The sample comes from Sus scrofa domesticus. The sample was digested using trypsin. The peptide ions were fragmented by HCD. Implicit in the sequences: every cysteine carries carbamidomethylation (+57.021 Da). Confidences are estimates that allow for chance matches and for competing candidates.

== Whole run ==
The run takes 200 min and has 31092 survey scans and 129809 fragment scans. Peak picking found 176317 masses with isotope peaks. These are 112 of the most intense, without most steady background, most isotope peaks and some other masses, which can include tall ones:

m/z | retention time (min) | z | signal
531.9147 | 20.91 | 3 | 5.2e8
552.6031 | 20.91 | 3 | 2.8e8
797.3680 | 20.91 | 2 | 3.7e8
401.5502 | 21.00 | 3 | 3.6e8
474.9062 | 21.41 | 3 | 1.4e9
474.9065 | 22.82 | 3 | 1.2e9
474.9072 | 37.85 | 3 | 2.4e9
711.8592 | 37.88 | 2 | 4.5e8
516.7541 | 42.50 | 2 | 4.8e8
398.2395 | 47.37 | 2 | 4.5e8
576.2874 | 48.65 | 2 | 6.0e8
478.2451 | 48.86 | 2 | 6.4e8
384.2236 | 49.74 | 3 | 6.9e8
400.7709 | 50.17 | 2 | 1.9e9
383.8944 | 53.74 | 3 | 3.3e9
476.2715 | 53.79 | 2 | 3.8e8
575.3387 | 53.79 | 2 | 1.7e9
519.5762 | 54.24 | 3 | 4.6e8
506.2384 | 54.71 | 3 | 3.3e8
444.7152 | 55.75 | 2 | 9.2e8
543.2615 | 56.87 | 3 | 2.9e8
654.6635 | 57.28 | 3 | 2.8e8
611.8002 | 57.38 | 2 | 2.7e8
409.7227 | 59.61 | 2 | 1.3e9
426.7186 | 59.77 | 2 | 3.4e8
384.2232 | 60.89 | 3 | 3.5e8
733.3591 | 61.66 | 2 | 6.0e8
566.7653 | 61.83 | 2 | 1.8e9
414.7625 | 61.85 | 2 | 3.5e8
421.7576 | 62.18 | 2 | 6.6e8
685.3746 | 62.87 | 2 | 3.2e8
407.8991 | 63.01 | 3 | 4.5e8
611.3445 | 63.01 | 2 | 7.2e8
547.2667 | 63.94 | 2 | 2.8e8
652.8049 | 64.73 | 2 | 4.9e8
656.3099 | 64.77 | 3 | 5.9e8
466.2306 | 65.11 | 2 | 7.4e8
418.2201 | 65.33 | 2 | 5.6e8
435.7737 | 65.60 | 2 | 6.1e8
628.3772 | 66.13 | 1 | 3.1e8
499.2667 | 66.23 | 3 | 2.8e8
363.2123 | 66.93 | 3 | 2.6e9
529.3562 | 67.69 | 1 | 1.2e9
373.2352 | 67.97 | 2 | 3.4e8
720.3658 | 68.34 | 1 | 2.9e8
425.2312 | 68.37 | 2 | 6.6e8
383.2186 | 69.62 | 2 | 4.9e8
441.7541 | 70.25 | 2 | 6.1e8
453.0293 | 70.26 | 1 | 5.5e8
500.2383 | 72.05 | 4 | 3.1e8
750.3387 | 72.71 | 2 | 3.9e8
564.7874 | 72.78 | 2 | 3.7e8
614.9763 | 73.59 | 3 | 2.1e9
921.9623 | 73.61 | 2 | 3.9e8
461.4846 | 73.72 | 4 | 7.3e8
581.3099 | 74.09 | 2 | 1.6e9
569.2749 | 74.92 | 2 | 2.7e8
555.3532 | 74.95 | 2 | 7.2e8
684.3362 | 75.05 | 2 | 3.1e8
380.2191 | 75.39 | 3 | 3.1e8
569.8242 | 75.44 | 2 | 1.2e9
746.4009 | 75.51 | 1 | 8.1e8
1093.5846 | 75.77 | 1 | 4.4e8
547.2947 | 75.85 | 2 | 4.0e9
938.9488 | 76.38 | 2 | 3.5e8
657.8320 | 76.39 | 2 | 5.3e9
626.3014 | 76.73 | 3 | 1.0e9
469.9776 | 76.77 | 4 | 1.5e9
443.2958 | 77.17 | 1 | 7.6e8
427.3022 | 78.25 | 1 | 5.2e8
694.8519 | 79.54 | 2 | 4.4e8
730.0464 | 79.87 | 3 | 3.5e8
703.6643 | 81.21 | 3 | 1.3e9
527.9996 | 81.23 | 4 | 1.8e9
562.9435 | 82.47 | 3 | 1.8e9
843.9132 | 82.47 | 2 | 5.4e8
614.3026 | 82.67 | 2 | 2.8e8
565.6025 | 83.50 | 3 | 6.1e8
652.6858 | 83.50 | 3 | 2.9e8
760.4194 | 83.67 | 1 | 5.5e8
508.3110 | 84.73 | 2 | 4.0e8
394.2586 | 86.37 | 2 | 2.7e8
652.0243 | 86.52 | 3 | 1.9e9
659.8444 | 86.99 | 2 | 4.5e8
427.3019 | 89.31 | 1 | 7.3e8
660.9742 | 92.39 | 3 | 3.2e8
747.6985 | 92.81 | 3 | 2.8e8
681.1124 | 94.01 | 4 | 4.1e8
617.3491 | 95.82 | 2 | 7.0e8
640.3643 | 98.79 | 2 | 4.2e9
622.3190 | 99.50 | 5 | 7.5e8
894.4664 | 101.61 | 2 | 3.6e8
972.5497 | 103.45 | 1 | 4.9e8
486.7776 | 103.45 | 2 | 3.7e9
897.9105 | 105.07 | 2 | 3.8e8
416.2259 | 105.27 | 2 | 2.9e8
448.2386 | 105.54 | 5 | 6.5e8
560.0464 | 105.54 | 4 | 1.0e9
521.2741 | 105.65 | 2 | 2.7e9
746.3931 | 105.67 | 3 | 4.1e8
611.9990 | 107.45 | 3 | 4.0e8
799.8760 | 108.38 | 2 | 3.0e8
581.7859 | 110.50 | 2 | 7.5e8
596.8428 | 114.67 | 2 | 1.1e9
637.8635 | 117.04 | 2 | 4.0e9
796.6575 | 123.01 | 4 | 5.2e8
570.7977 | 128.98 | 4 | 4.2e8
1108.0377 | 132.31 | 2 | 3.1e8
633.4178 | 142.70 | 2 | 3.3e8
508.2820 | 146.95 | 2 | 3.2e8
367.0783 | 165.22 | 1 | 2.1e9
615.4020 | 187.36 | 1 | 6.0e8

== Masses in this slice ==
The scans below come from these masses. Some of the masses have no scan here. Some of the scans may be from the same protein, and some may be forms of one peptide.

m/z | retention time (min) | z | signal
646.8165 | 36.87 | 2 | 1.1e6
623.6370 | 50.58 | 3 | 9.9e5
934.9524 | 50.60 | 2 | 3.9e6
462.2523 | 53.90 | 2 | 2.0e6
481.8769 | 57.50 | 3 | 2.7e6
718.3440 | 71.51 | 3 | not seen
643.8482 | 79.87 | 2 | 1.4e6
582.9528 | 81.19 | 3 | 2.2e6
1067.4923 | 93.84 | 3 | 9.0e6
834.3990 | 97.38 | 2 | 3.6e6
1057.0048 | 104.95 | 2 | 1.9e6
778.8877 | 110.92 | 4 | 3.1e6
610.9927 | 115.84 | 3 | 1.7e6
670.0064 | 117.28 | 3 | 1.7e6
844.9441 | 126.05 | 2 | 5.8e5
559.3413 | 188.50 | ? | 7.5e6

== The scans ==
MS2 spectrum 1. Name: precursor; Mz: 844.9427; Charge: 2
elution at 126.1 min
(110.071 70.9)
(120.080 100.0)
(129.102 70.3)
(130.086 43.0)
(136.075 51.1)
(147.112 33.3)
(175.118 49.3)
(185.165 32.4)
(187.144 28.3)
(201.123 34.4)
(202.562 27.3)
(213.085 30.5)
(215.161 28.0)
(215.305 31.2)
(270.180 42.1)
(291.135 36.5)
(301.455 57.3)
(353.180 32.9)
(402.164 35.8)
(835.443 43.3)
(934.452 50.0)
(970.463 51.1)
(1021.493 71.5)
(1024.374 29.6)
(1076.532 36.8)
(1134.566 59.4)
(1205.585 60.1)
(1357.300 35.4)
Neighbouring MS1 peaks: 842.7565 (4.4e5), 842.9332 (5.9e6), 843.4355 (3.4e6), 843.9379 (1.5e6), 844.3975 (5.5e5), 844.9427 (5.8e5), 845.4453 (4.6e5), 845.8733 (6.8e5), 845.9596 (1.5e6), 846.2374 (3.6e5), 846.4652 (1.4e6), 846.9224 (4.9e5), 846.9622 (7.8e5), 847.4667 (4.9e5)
Plausible peptides: no confident match

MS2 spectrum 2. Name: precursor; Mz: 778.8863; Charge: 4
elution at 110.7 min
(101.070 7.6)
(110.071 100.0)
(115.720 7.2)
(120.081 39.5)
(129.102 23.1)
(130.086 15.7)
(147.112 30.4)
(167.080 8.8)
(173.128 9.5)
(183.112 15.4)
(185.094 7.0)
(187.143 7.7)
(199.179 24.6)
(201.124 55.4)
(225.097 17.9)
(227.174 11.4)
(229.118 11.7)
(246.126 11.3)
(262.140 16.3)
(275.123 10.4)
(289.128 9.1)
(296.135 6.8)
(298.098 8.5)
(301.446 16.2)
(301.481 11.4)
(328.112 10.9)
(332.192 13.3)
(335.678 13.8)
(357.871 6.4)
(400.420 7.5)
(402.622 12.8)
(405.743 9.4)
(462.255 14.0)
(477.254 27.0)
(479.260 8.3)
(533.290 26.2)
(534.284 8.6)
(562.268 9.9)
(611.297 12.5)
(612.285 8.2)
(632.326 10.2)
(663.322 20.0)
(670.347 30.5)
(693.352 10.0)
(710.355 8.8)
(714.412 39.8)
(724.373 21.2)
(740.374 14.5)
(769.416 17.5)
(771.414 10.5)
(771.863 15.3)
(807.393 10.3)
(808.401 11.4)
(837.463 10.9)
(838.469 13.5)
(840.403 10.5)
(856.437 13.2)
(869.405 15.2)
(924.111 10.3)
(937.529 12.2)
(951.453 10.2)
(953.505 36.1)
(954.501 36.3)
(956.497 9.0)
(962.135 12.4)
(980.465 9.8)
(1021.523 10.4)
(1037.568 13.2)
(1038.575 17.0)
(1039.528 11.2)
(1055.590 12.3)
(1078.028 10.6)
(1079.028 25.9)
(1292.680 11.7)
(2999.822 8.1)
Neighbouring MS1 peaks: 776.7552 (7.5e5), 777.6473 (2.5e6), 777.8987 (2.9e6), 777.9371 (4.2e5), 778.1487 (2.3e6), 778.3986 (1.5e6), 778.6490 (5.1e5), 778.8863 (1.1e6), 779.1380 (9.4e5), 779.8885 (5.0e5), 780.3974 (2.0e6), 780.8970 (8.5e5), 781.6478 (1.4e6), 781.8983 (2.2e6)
Plausible peptides:
#1 EVLAERPLFPHVLCHNCAVEFNFGQK as its M+1 isotope, probability 85%
#2 EVLAERPLFPHVLCHN[Deamidated]CAVEFNFGQK, probability 5%
The 1 Da shift has two readings: isotope or deamidation.
Peak assignments (top candidate): 101.07 is Imm-Q, 110.07 is Imm-H, 120.08 is Imm-F, 129.10 is y1-H2O, 130.09 is y1-NH3, 147.11 is y1, 201.12 is a2, 229.12 is b2, 332.19 is y3, 479.26 is y4, 740.37 is y6, 840.40 is b21^3+, 869.41 is y7, 924.11 is y23^3+, 951.45 is y8-NH3, 980.47 is y16^2+, 1021.52 is y9-H2O, 1037.57 is b9-H2O, 1038.58 is b9-NH3, 1039.53 is y9, 1055.59 is b9

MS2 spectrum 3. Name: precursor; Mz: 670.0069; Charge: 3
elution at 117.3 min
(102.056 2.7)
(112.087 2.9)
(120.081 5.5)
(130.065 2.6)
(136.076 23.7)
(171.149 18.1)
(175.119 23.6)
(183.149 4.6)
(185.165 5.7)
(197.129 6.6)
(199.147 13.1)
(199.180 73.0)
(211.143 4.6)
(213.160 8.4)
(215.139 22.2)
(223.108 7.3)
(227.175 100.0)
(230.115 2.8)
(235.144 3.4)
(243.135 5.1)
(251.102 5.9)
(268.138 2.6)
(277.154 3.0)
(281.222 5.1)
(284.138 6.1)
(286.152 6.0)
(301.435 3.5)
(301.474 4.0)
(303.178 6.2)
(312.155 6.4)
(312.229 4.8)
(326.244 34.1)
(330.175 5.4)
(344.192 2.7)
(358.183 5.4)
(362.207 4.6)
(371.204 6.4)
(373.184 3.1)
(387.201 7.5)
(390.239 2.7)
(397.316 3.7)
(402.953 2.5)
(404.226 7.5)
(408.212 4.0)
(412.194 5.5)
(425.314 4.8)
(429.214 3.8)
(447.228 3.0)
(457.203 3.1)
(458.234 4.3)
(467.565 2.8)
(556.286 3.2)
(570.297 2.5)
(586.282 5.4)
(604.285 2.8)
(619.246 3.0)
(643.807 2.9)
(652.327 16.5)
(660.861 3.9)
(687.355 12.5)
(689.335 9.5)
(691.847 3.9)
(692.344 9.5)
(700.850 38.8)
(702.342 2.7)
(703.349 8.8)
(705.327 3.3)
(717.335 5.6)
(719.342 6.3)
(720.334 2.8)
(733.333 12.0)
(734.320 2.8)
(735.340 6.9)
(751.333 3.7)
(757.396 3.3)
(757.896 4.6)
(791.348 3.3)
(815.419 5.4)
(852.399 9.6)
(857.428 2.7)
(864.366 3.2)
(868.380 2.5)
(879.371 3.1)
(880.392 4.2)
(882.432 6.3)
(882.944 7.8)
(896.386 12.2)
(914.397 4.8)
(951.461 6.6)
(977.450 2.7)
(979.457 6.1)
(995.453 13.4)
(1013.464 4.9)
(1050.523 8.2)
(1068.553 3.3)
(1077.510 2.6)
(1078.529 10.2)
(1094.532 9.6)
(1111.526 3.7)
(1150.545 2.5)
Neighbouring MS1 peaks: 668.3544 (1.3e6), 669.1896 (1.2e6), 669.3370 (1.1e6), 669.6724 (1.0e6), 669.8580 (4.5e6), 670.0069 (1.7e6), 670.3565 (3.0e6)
Plausible peptides:
#1 ELSYLPPLYDYSAYRR as its M+2 isotope, probability 90%
Peak assignments: 102.06 is a1, 112.09 is Imm-R-NH3, 136.08 is Imm-Y, 175.12 is y1, 215.14 is a2, 243.14 is b2, 312.16 is b3-H2O, 408.21 is y6^2+, 643.81 is y10-NH3^2+, 652.33 is y10^2+, 691.85 is y11-H2O^2+, 692.34 is y11-NH3^2+, 700.85 is y11^2+, 757.40 is y12^2+, 757.90 is y12^2+ 13C, 815.42 is y6

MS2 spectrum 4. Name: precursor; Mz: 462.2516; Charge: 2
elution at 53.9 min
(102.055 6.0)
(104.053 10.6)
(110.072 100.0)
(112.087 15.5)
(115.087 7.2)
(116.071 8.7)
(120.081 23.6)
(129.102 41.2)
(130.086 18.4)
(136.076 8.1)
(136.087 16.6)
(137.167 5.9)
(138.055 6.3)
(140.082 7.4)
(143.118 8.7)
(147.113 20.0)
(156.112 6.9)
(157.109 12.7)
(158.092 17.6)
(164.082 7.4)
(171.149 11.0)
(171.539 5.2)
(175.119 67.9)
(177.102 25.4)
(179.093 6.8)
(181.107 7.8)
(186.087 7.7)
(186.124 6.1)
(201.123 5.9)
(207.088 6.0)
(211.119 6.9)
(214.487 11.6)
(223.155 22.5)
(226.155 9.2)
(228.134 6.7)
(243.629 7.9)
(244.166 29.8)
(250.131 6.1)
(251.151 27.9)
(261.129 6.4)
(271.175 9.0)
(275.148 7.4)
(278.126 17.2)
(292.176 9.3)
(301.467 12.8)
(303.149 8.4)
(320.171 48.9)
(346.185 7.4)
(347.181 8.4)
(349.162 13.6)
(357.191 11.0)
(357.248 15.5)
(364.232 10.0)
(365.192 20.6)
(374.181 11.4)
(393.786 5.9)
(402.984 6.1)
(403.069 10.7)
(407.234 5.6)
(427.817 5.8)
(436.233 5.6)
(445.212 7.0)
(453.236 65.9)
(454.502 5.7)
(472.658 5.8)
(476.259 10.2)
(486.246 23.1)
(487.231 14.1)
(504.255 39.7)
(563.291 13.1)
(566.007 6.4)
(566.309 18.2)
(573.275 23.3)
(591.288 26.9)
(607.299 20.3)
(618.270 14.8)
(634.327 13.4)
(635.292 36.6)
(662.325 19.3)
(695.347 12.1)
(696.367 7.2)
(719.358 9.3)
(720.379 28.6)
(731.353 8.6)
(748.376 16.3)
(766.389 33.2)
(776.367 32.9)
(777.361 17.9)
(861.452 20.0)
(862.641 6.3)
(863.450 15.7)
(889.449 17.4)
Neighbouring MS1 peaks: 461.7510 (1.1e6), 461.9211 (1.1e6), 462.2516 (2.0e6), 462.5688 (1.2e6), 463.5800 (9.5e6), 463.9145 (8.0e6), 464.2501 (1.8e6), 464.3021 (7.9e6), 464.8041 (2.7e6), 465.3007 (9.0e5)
Plausible peptides:
#1 RAEFMLR as its M+1 isotope, probability 99%
Peak assignments: 102.06 is Imm-E, 104.05 is Imm-M, 112.09 is Imm-R-NH3, 120.08 is Imm-F, 157.11 is y1-H2O, 158.09 is y1-NH3, 175.12 is y1, 211.12 is b2-NH3, 243.63 is b4-H2O^2+, 271.18 is y2-NH3, 275.15 is y4-NH3^2+, 357.19 is b3, 453.24 is precursor-NH3^2+, 476.26 is a4, 486.25 is b4-H2O, 487.23 is b4-NH3, 504.26 is b4, 566.31 is y4, 607.30 is a5, 618.27 is b5-NH3, 635.29 is b5, 695.35 is y5, 720.38 is a6, 731.35 is b6-NH3, 748.38 is b6, 766.39 is y6

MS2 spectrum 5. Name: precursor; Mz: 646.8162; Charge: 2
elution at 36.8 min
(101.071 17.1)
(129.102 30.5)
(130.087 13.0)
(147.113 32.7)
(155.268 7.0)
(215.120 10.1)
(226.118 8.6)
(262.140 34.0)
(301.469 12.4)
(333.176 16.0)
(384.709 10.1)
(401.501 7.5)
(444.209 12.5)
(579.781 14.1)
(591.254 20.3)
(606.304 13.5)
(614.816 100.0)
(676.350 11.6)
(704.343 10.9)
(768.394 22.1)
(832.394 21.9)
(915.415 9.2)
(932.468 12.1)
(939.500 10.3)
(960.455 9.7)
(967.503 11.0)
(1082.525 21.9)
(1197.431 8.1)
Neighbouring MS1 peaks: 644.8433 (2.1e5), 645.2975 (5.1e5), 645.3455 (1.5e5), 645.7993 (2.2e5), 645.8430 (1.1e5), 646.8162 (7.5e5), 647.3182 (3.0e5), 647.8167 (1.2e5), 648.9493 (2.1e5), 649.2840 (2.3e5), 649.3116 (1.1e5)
Plausible peptides:
#1 RAESM[Oxidation]LQQADK, probability 99%
Peak assignments: 101.07 is Imm-Q, 129.10 is y1-H2O, 130.09 is y1-NH3, 147.11 is y1, 262.14 is y2, 333.18 is y3, 444.21 is y4-NH3, 591.25 is b5, 614.82 is precursor-CH4SO^2+, 704.34 is b6, 768.39 is b7-CH4SO, 832.39 is b7, 960.46 is b8, 1082.53 is b10-CH4SO

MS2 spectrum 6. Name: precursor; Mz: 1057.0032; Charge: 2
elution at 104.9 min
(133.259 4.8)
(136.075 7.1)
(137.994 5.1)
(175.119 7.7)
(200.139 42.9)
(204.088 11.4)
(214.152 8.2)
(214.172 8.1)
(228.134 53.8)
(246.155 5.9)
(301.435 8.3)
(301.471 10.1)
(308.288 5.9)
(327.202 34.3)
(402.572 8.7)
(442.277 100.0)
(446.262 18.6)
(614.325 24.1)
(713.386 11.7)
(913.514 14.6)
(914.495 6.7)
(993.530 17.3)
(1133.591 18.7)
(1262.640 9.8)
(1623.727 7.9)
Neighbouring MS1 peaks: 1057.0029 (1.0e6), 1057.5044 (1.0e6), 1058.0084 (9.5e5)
Plausible peptides:
#1 NIVYSCNEGYSLVGDPVAR, probability 99%
Peak assignments: 136.08 is Imm-Y, 175.12 is y1, 200.14 is a2, 228.13 is b2, 246.16 is y2, 327.20 is b3, 442.28 is y4, 614.33 is y6, 713.39 is y7, 913.51 is y9, 1133.59 is y11, 1262.64 is y12, 1623.73 is y15

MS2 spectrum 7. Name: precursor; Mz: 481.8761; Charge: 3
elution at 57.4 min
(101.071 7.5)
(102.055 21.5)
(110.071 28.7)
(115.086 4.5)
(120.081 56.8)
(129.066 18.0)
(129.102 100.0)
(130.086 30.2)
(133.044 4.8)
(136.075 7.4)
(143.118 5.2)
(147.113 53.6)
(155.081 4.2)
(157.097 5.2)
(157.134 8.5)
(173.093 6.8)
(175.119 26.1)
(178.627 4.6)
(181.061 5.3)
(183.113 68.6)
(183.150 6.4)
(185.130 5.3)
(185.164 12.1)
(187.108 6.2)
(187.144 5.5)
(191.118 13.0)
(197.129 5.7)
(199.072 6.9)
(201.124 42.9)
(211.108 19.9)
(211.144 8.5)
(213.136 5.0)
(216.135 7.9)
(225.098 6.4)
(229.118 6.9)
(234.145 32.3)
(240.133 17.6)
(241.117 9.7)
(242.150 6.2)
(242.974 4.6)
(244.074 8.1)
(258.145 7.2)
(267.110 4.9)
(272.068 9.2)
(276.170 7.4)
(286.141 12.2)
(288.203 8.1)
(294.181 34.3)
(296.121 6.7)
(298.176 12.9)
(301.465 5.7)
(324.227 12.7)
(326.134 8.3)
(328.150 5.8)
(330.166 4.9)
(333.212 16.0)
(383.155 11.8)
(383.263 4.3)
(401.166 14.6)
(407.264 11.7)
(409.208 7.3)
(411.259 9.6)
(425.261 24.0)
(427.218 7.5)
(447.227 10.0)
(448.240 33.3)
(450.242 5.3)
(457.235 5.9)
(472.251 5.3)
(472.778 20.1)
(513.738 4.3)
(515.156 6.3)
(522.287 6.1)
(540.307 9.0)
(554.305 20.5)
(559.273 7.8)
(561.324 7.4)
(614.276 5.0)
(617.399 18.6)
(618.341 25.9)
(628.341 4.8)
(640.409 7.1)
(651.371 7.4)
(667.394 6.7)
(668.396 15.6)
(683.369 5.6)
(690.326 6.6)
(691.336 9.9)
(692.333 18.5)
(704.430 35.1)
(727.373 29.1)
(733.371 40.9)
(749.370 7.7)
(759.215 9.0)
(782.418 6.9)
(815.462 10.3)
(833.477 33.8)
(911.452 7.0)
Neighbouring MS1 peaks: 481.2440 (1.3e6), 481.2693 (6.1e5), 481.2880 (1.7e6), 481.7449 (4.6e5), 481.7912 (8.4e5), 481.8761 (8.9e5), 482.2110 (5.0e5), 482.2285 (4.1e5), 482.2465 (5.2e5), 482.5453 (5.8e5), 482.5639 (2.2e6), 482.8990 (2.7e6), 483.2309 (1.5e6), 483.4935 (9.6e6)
Plausible peptides:
#1 QCEDEDLEHLR, probability 90%
Peak assignments: 101.07 is a1, 102.06 is Imm-E, 110.07 is Imm-H, 133.04 is Imm-C(cam), 175.12 is y1, 213.14 is y3^2+, 272.07 is b2-NH3, 288.20 is y2, 425.26 is y3, 447.23 is y7-H2O^2+, 513.74 is y8^2+, 515.16 is b4-H2O, 554.31 is y4, 667.39 is y5, 759.22 is b6-H2O, 782.42 is y6, 911.45 is y7
Probable second peptide in the scan: EVDGLDVSK [z=2] - 147.11 is y1, 229.12 is b2, 234.15 is y2, 333.21 is y3, 401.17 is b4, 448.24 is y4, 561.32 is y5, 733.37 is y7

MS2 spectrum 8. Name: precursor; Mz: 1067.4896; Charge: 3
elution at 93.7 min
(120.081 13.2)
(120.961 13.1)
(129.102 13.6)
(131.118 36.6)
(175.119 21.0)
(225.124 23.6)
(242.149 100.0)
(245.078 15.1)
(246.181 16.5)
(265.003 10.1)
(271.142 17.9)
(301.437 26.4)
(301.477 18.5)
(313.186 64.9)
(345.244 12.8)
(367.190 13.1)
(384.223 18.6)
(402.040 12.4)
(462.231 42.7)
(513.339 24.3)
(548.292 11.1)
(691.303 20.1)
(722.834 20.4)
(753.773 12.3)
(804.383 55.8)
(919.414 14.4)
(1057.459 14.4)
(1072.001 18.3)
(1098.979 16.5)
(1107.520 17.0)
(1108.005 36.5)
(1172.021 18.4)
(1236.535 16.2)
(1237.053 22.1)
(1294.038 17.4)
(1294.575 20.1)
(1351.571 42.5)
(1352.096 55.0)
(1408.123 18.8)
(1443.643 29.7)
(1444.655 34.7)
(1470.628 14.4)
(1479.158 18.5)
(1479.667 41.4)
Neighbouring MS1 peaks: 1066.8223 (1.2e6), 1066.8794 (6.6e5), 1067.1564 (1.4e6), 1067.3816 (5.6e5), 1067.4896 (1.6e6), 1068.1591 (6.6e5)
Plausible peptides:
#1 LQAALDDEEAGGRPAMEPGNGSLDLGGDSAER as its M+2 isotope, probability 90%
Peak assignments: 175.12 is y1, 225.12 is b2-NH3, 242.15 is b2, 245.08 is int DE, 313.19 is b3, 367.19 is b4-NH3, 384.22 is b4, 462.23 is y4, 691.30 is y7, 722.83 is y15^2+, 804.38 is y8, 919.41 is y9, 1072.00 is y22^2+, 1098.98 is y23-NH3^2+, 1107.52 is y23^2+, 1172.02 is y24^2+, 1236.54 is y25^2+, 1351.57 is y27^2+, 1408.12 is y28^2+, 1443.64 is y29^2+, 1444.66 is y15, 1470.63 is y30-NH3^2+, 1479.16 is y30^2+, 1479.67 is y30^2+ 13C

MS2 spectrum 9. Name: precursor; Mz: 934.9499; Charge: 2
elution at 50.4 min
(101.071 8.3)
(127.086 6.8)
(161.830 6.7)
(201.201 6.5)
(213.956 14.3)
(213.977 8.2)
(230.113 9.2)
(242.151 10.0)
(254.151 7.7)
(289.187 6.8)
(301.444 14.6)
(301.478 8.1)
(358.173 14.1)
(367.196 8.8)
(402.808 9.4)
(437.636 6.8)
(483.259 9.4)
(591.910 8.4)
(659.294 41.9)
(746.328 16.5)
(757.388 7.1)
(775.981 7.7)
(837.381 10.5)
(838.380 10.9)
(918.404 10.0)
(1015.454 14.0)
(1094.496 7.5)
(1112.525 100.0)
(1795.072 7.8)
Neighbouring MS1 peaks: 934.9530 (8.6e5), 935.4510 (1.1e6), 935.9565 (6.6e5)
Plausible peptides:
#1 ASLQTQQPPATSPGGGDEK, probability 90%
Peak assignments: 101.07 is Imm-Q, 230.11 is int QT, 242.15 is int LQ, 254.15 is b3-H2O, 367.20 is int PPAT, 483.26 is b5-H2O, 659.29 is y7, 746.33 is y8, 757.39 is b7, 918.40 is y10, 1015.45 is y11, 1094.50 is y12-H2O, 1112.53 is y12

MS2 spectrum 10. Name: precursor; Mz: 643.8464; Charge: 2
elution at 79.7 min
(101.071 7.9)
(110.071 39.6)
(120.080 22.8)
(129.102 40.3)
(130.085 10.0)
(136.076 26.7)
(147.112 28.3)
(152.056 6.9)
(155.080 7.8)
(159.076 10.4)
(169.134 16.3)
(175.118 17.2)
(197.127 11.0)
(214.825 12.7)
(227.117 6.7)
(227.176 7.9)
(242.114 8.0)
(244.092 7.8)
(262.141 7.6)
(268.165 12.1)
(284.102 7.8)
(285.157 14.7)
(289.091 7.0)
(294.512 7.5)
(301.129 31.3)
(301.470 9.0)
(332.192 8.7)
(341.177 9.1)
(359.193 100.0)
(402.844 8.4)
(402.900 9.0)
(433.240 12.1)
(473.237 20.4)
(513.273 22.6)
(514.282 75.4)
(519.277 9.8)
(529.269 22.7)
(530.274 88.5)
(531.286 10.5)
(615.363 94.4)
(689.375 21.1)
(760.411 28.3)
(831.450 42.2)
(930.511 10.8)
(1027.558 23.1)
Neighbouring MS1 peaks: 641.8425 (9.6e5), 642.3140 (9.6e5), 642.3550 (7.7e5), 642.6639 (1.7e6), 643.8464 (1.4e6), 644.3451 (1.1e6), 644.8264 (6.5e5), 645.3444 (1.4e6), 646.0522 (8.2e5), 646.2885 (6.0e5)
Plausible peptides:
#1 GTTPVAAGLVMNR, probability 99%
Peak assignments: 159.08 is b2, 175.12 is y1, 242.11 is b3-H2O, 268.17 is int PVA, 514.28 is y10^2+, 519.28 is y4, 689.38 is y6, 760.41 is y7, 831.45 is y8, 930.51 is y9, 1027.56 is y10

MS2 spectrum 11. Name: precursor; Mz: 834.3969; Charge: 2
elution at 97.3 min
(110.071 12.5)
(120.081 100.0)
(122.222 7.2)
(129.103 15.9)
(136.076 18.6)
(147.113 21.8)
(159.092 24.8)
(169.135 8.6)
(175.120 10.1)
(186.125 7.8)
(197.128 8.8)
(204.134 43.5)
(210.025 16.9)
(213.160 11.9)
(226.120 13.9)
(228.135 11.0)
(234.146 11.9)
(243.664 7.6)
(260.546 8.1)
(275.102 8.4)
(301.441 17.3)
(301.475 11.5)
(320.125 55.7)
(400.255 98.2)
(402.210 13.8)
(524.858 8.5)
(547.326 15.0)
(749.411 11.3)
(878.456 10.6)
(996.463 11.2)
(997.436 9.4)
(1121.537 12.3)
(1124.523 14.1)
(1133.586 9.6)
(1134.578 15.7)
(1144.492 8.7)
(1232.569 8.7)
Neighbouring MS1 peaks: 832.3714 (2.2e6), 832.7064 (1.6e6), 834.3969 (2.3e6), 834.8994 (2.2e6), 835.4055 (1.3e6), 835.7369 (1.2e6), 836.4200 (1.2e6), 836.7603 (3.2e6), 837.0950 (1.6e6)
Plausible peptides:
#1 DGFVQNEETTFPVGK, probability 99%
Peak assignments: 120.08 is Imm-F, 129.10 is y1-H2O, 147.11 is y1, 169.14 is int PV-CO, 186.13 is y2-H2O, 197.13 is int PV, 204.13 is y2, 228.14 is int VQ, 320.13 is b3, 400.26 is y4, 547.33 is y5, 749.41 is y7, 878.46 is y8, 1121.54 is y10, 1232.57 is y11-NH3

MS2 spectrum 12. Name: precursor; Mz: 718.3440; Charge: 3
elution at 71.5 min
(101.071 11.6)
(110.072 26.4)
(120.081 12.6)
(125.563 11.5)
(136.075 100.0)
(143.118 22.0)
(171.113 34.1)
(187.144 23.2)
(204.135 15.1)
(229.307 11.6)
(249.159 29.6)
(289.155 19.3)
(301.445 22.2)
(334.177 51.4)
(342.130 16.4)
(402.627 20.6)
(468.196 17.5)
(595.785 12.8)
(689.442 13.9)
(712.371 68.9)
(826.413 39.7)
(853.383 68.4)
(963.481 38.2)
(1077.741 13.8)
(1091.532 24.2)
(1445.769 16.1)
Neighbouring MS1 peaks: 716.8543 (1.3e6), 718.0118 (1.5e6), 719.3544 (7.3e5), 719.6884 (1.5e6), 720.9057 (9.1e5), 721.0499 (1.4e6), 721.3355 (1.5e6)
Plausible peptides:
#1 VAYIPDEMAAQHNPSQQPR as its M+1 isotope, probability 90%
Peak assignments: 101.07 is Imm-Q, 110.07 is Imm-H, 136.08 is Imm-Y, 143.12 is a2, 171.11 is b2, 334.18 is b3, 342.13 is int PDE, 712.37 is y6, 826.41 is y7, 853.38 is y15^2+, 963.48 is y8, 1091.53 is y9

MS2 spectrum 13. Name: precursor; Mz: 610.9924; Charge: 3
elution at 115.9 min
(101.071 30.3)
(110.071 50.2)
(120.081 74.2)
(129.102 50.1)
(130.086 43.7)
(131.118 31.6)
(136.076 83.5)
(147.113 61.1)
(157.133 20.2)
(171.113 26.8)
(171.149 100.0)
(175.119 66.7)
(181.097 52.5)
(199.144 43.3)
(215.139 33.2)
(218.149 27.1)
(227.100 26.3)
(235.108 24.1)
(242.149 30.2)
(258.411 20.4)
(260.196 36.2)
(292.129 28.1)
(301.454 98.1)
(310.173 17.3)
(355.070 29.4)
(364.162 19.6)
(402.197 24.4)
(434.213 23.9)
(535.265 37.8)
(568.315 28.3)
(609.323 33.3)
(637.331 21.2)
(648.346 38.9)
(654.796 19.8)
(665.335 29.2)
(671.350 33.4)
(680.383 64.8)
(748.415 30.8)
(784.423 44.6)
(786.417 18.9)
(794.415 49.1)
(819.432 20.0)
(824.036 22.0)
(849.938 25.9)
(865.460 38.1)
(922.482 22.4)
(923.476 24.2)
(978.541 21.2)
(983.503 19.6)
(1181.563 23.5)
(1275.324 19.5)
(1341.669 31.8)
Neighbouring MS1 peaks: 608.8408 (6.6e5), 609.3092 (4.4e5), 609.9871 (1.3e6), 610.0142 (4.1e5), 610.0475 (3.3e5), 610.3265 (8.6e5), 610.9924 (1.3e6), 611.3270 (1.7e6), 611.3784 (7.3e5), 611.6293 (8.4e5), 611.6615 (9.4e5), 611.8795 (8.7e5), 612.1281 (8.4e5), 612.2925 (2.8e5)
Plausible peptides:
#1 VVYQPEHISFEELLK, probability 99%
Peak assignments: 101.07 is Imm-Q, 110.07 is Imm-H, 120.08 is Imm-F, 129.10 is y1-H2O, 130.09 is y1-NH3, 136.08 is Imm-Y, 147.11 is y1, 171.15 is a2, 199.14 is b2, 260.20 is y2, 364.16 is int PEH, 665.34 is b11^2+, 671.35 is y11^2+, 865.46 is y7, 978.54 is y8

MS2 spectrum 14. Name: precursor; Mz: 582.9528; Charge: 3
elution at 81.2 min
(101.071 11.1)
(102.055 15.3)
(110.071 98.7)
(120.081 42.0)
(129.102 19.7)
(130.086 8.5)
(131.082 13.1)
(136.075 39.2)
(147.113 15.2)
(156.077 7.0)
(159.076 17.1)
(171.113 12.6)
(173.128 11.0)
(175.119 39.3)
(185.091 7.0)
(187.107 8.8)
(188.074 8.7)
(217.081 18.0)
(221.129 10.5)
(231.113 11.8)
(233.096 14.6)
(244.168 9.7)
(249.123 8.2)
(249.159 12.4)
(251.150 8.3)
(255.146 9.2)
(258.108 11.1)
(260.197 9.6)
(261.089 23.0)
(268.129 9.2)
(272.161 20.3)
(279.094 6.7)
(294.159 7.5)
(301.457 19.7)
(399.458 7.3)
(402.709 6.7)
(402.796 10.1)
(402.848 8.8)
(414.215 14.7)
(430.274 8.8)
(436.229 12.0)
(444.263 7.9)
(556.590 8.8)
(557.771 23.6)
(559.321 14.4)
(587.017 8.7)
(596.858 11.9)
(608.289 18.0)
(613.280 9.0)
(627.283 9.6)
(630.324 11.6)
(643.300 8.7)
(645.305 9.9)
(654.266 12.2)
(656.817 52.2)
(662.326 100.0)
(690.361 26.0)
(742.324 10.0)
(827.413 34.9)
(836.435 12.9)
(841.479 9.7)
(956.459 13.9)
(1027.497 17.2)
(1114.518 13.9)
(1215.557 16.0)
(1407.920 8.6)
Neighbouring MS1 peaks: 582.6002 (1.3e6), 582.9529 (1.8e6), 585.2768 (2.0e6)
Plausible peptides:
#1 SAIYPTSAEHMEAALR, probability 99%
Peak assignments: 102.06 is Imm-E, 110.07 is Imm-H, 131.08 is a2, 136.08 is Imm-Y, 159.08 is b2, 175.12 is y1, 233.10 is int ME-CO, 244.17 is a3, 261.09 is int ME, 272.16 is b3, 414.22 is y7^2+, 430.27 is y4, 557.77 is y10^2+, 559.32 is y5, 608.29 is y11^2+, 656.82 is y12^2+, 690.36 is y6, 827.41 is y7, 956.46 is y8, 1027.50 is y9, 1114.52 is y10, 1215.56 is y11

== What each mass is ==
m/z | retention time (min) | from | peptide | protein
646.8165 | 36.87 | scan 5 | RAESM[Oxidation]LQQADK | PLS3
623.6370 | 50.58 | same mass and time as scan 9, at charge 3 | ASLQTQQPPATSPGGGDEK | PSMD2
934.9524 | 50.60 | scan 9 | ASLQTQQPPATSPGGGDEK | PSMD2
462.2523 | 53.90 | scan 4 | RAEFMLR as its M+1 isotope | a variant or close relative of PLS3
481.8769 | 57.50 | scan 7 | QCEDEDLEHLR | C7
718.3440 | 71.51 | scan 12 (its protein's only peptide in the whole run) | VAYIPDEMAAQHNPSQQPR as its M+1 isotope | IGF2BP3 (rests on one peptide)
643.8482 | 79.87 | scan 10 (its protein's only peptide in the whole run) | GTTPVAAGLVMNR | SERHL2 (rests on one peptide)
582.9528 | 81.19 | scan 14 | SAIYPTSAEHMEAALR | MSRA
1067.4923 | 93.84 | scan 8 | LQAALDDEEAGGRPAMEPGNGSLDLGGDSAER as its M+2 isotope | Heterogeneous nuclear ribonucleoprotein U (A0A4X1T3W7)
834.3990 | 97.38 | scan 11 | DGFVQNEETTFPVGK | C7
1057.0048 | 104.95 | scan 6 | NIVYSCNEGYSLVGDPVAR | C7
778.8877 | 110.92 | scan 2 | EVLAERPLFPHVLCHNCAVEFNFGQK as its M+1 isotope | Heterogeneous nuclear ribonucleoprotein U (A0A4X1T3W7)
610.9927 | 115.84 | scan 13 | VVYQPEHISFEELLK | MSRA
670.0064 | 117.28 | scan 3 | ELSYLPPLYDYSAYRR as its M+2 isotope | C7
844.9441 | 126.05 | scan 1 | unknown | -
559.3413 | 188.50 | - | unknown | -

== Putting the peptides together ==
- Scans 2 and 8: 2 peptides of Heterogeneous nuclear ribonucleoprotein U (A0A4X1T3W7). These scans cover residues 38-69 and 437-462 of its 825 residues.
- Scans 3, 6, 7 and 11: 4 peptides of Complement component C7 (C7, Q9TUQ3). These scans cover residues 279-294, 544-554 and 579-612 of its 843 residues.
- Scans 4 and 5: 2 peptides of Plastin-3 (PLS3, A0A4X1V9E1) or of its close relatives.
- Scans 13 and 14: 2 peptides of Mitochondrial peptide methionine sulfoxide reductase (MSRA, A0A8D1VVF3). These scans cover residues 176-190 and 214-229 of its 290 residues.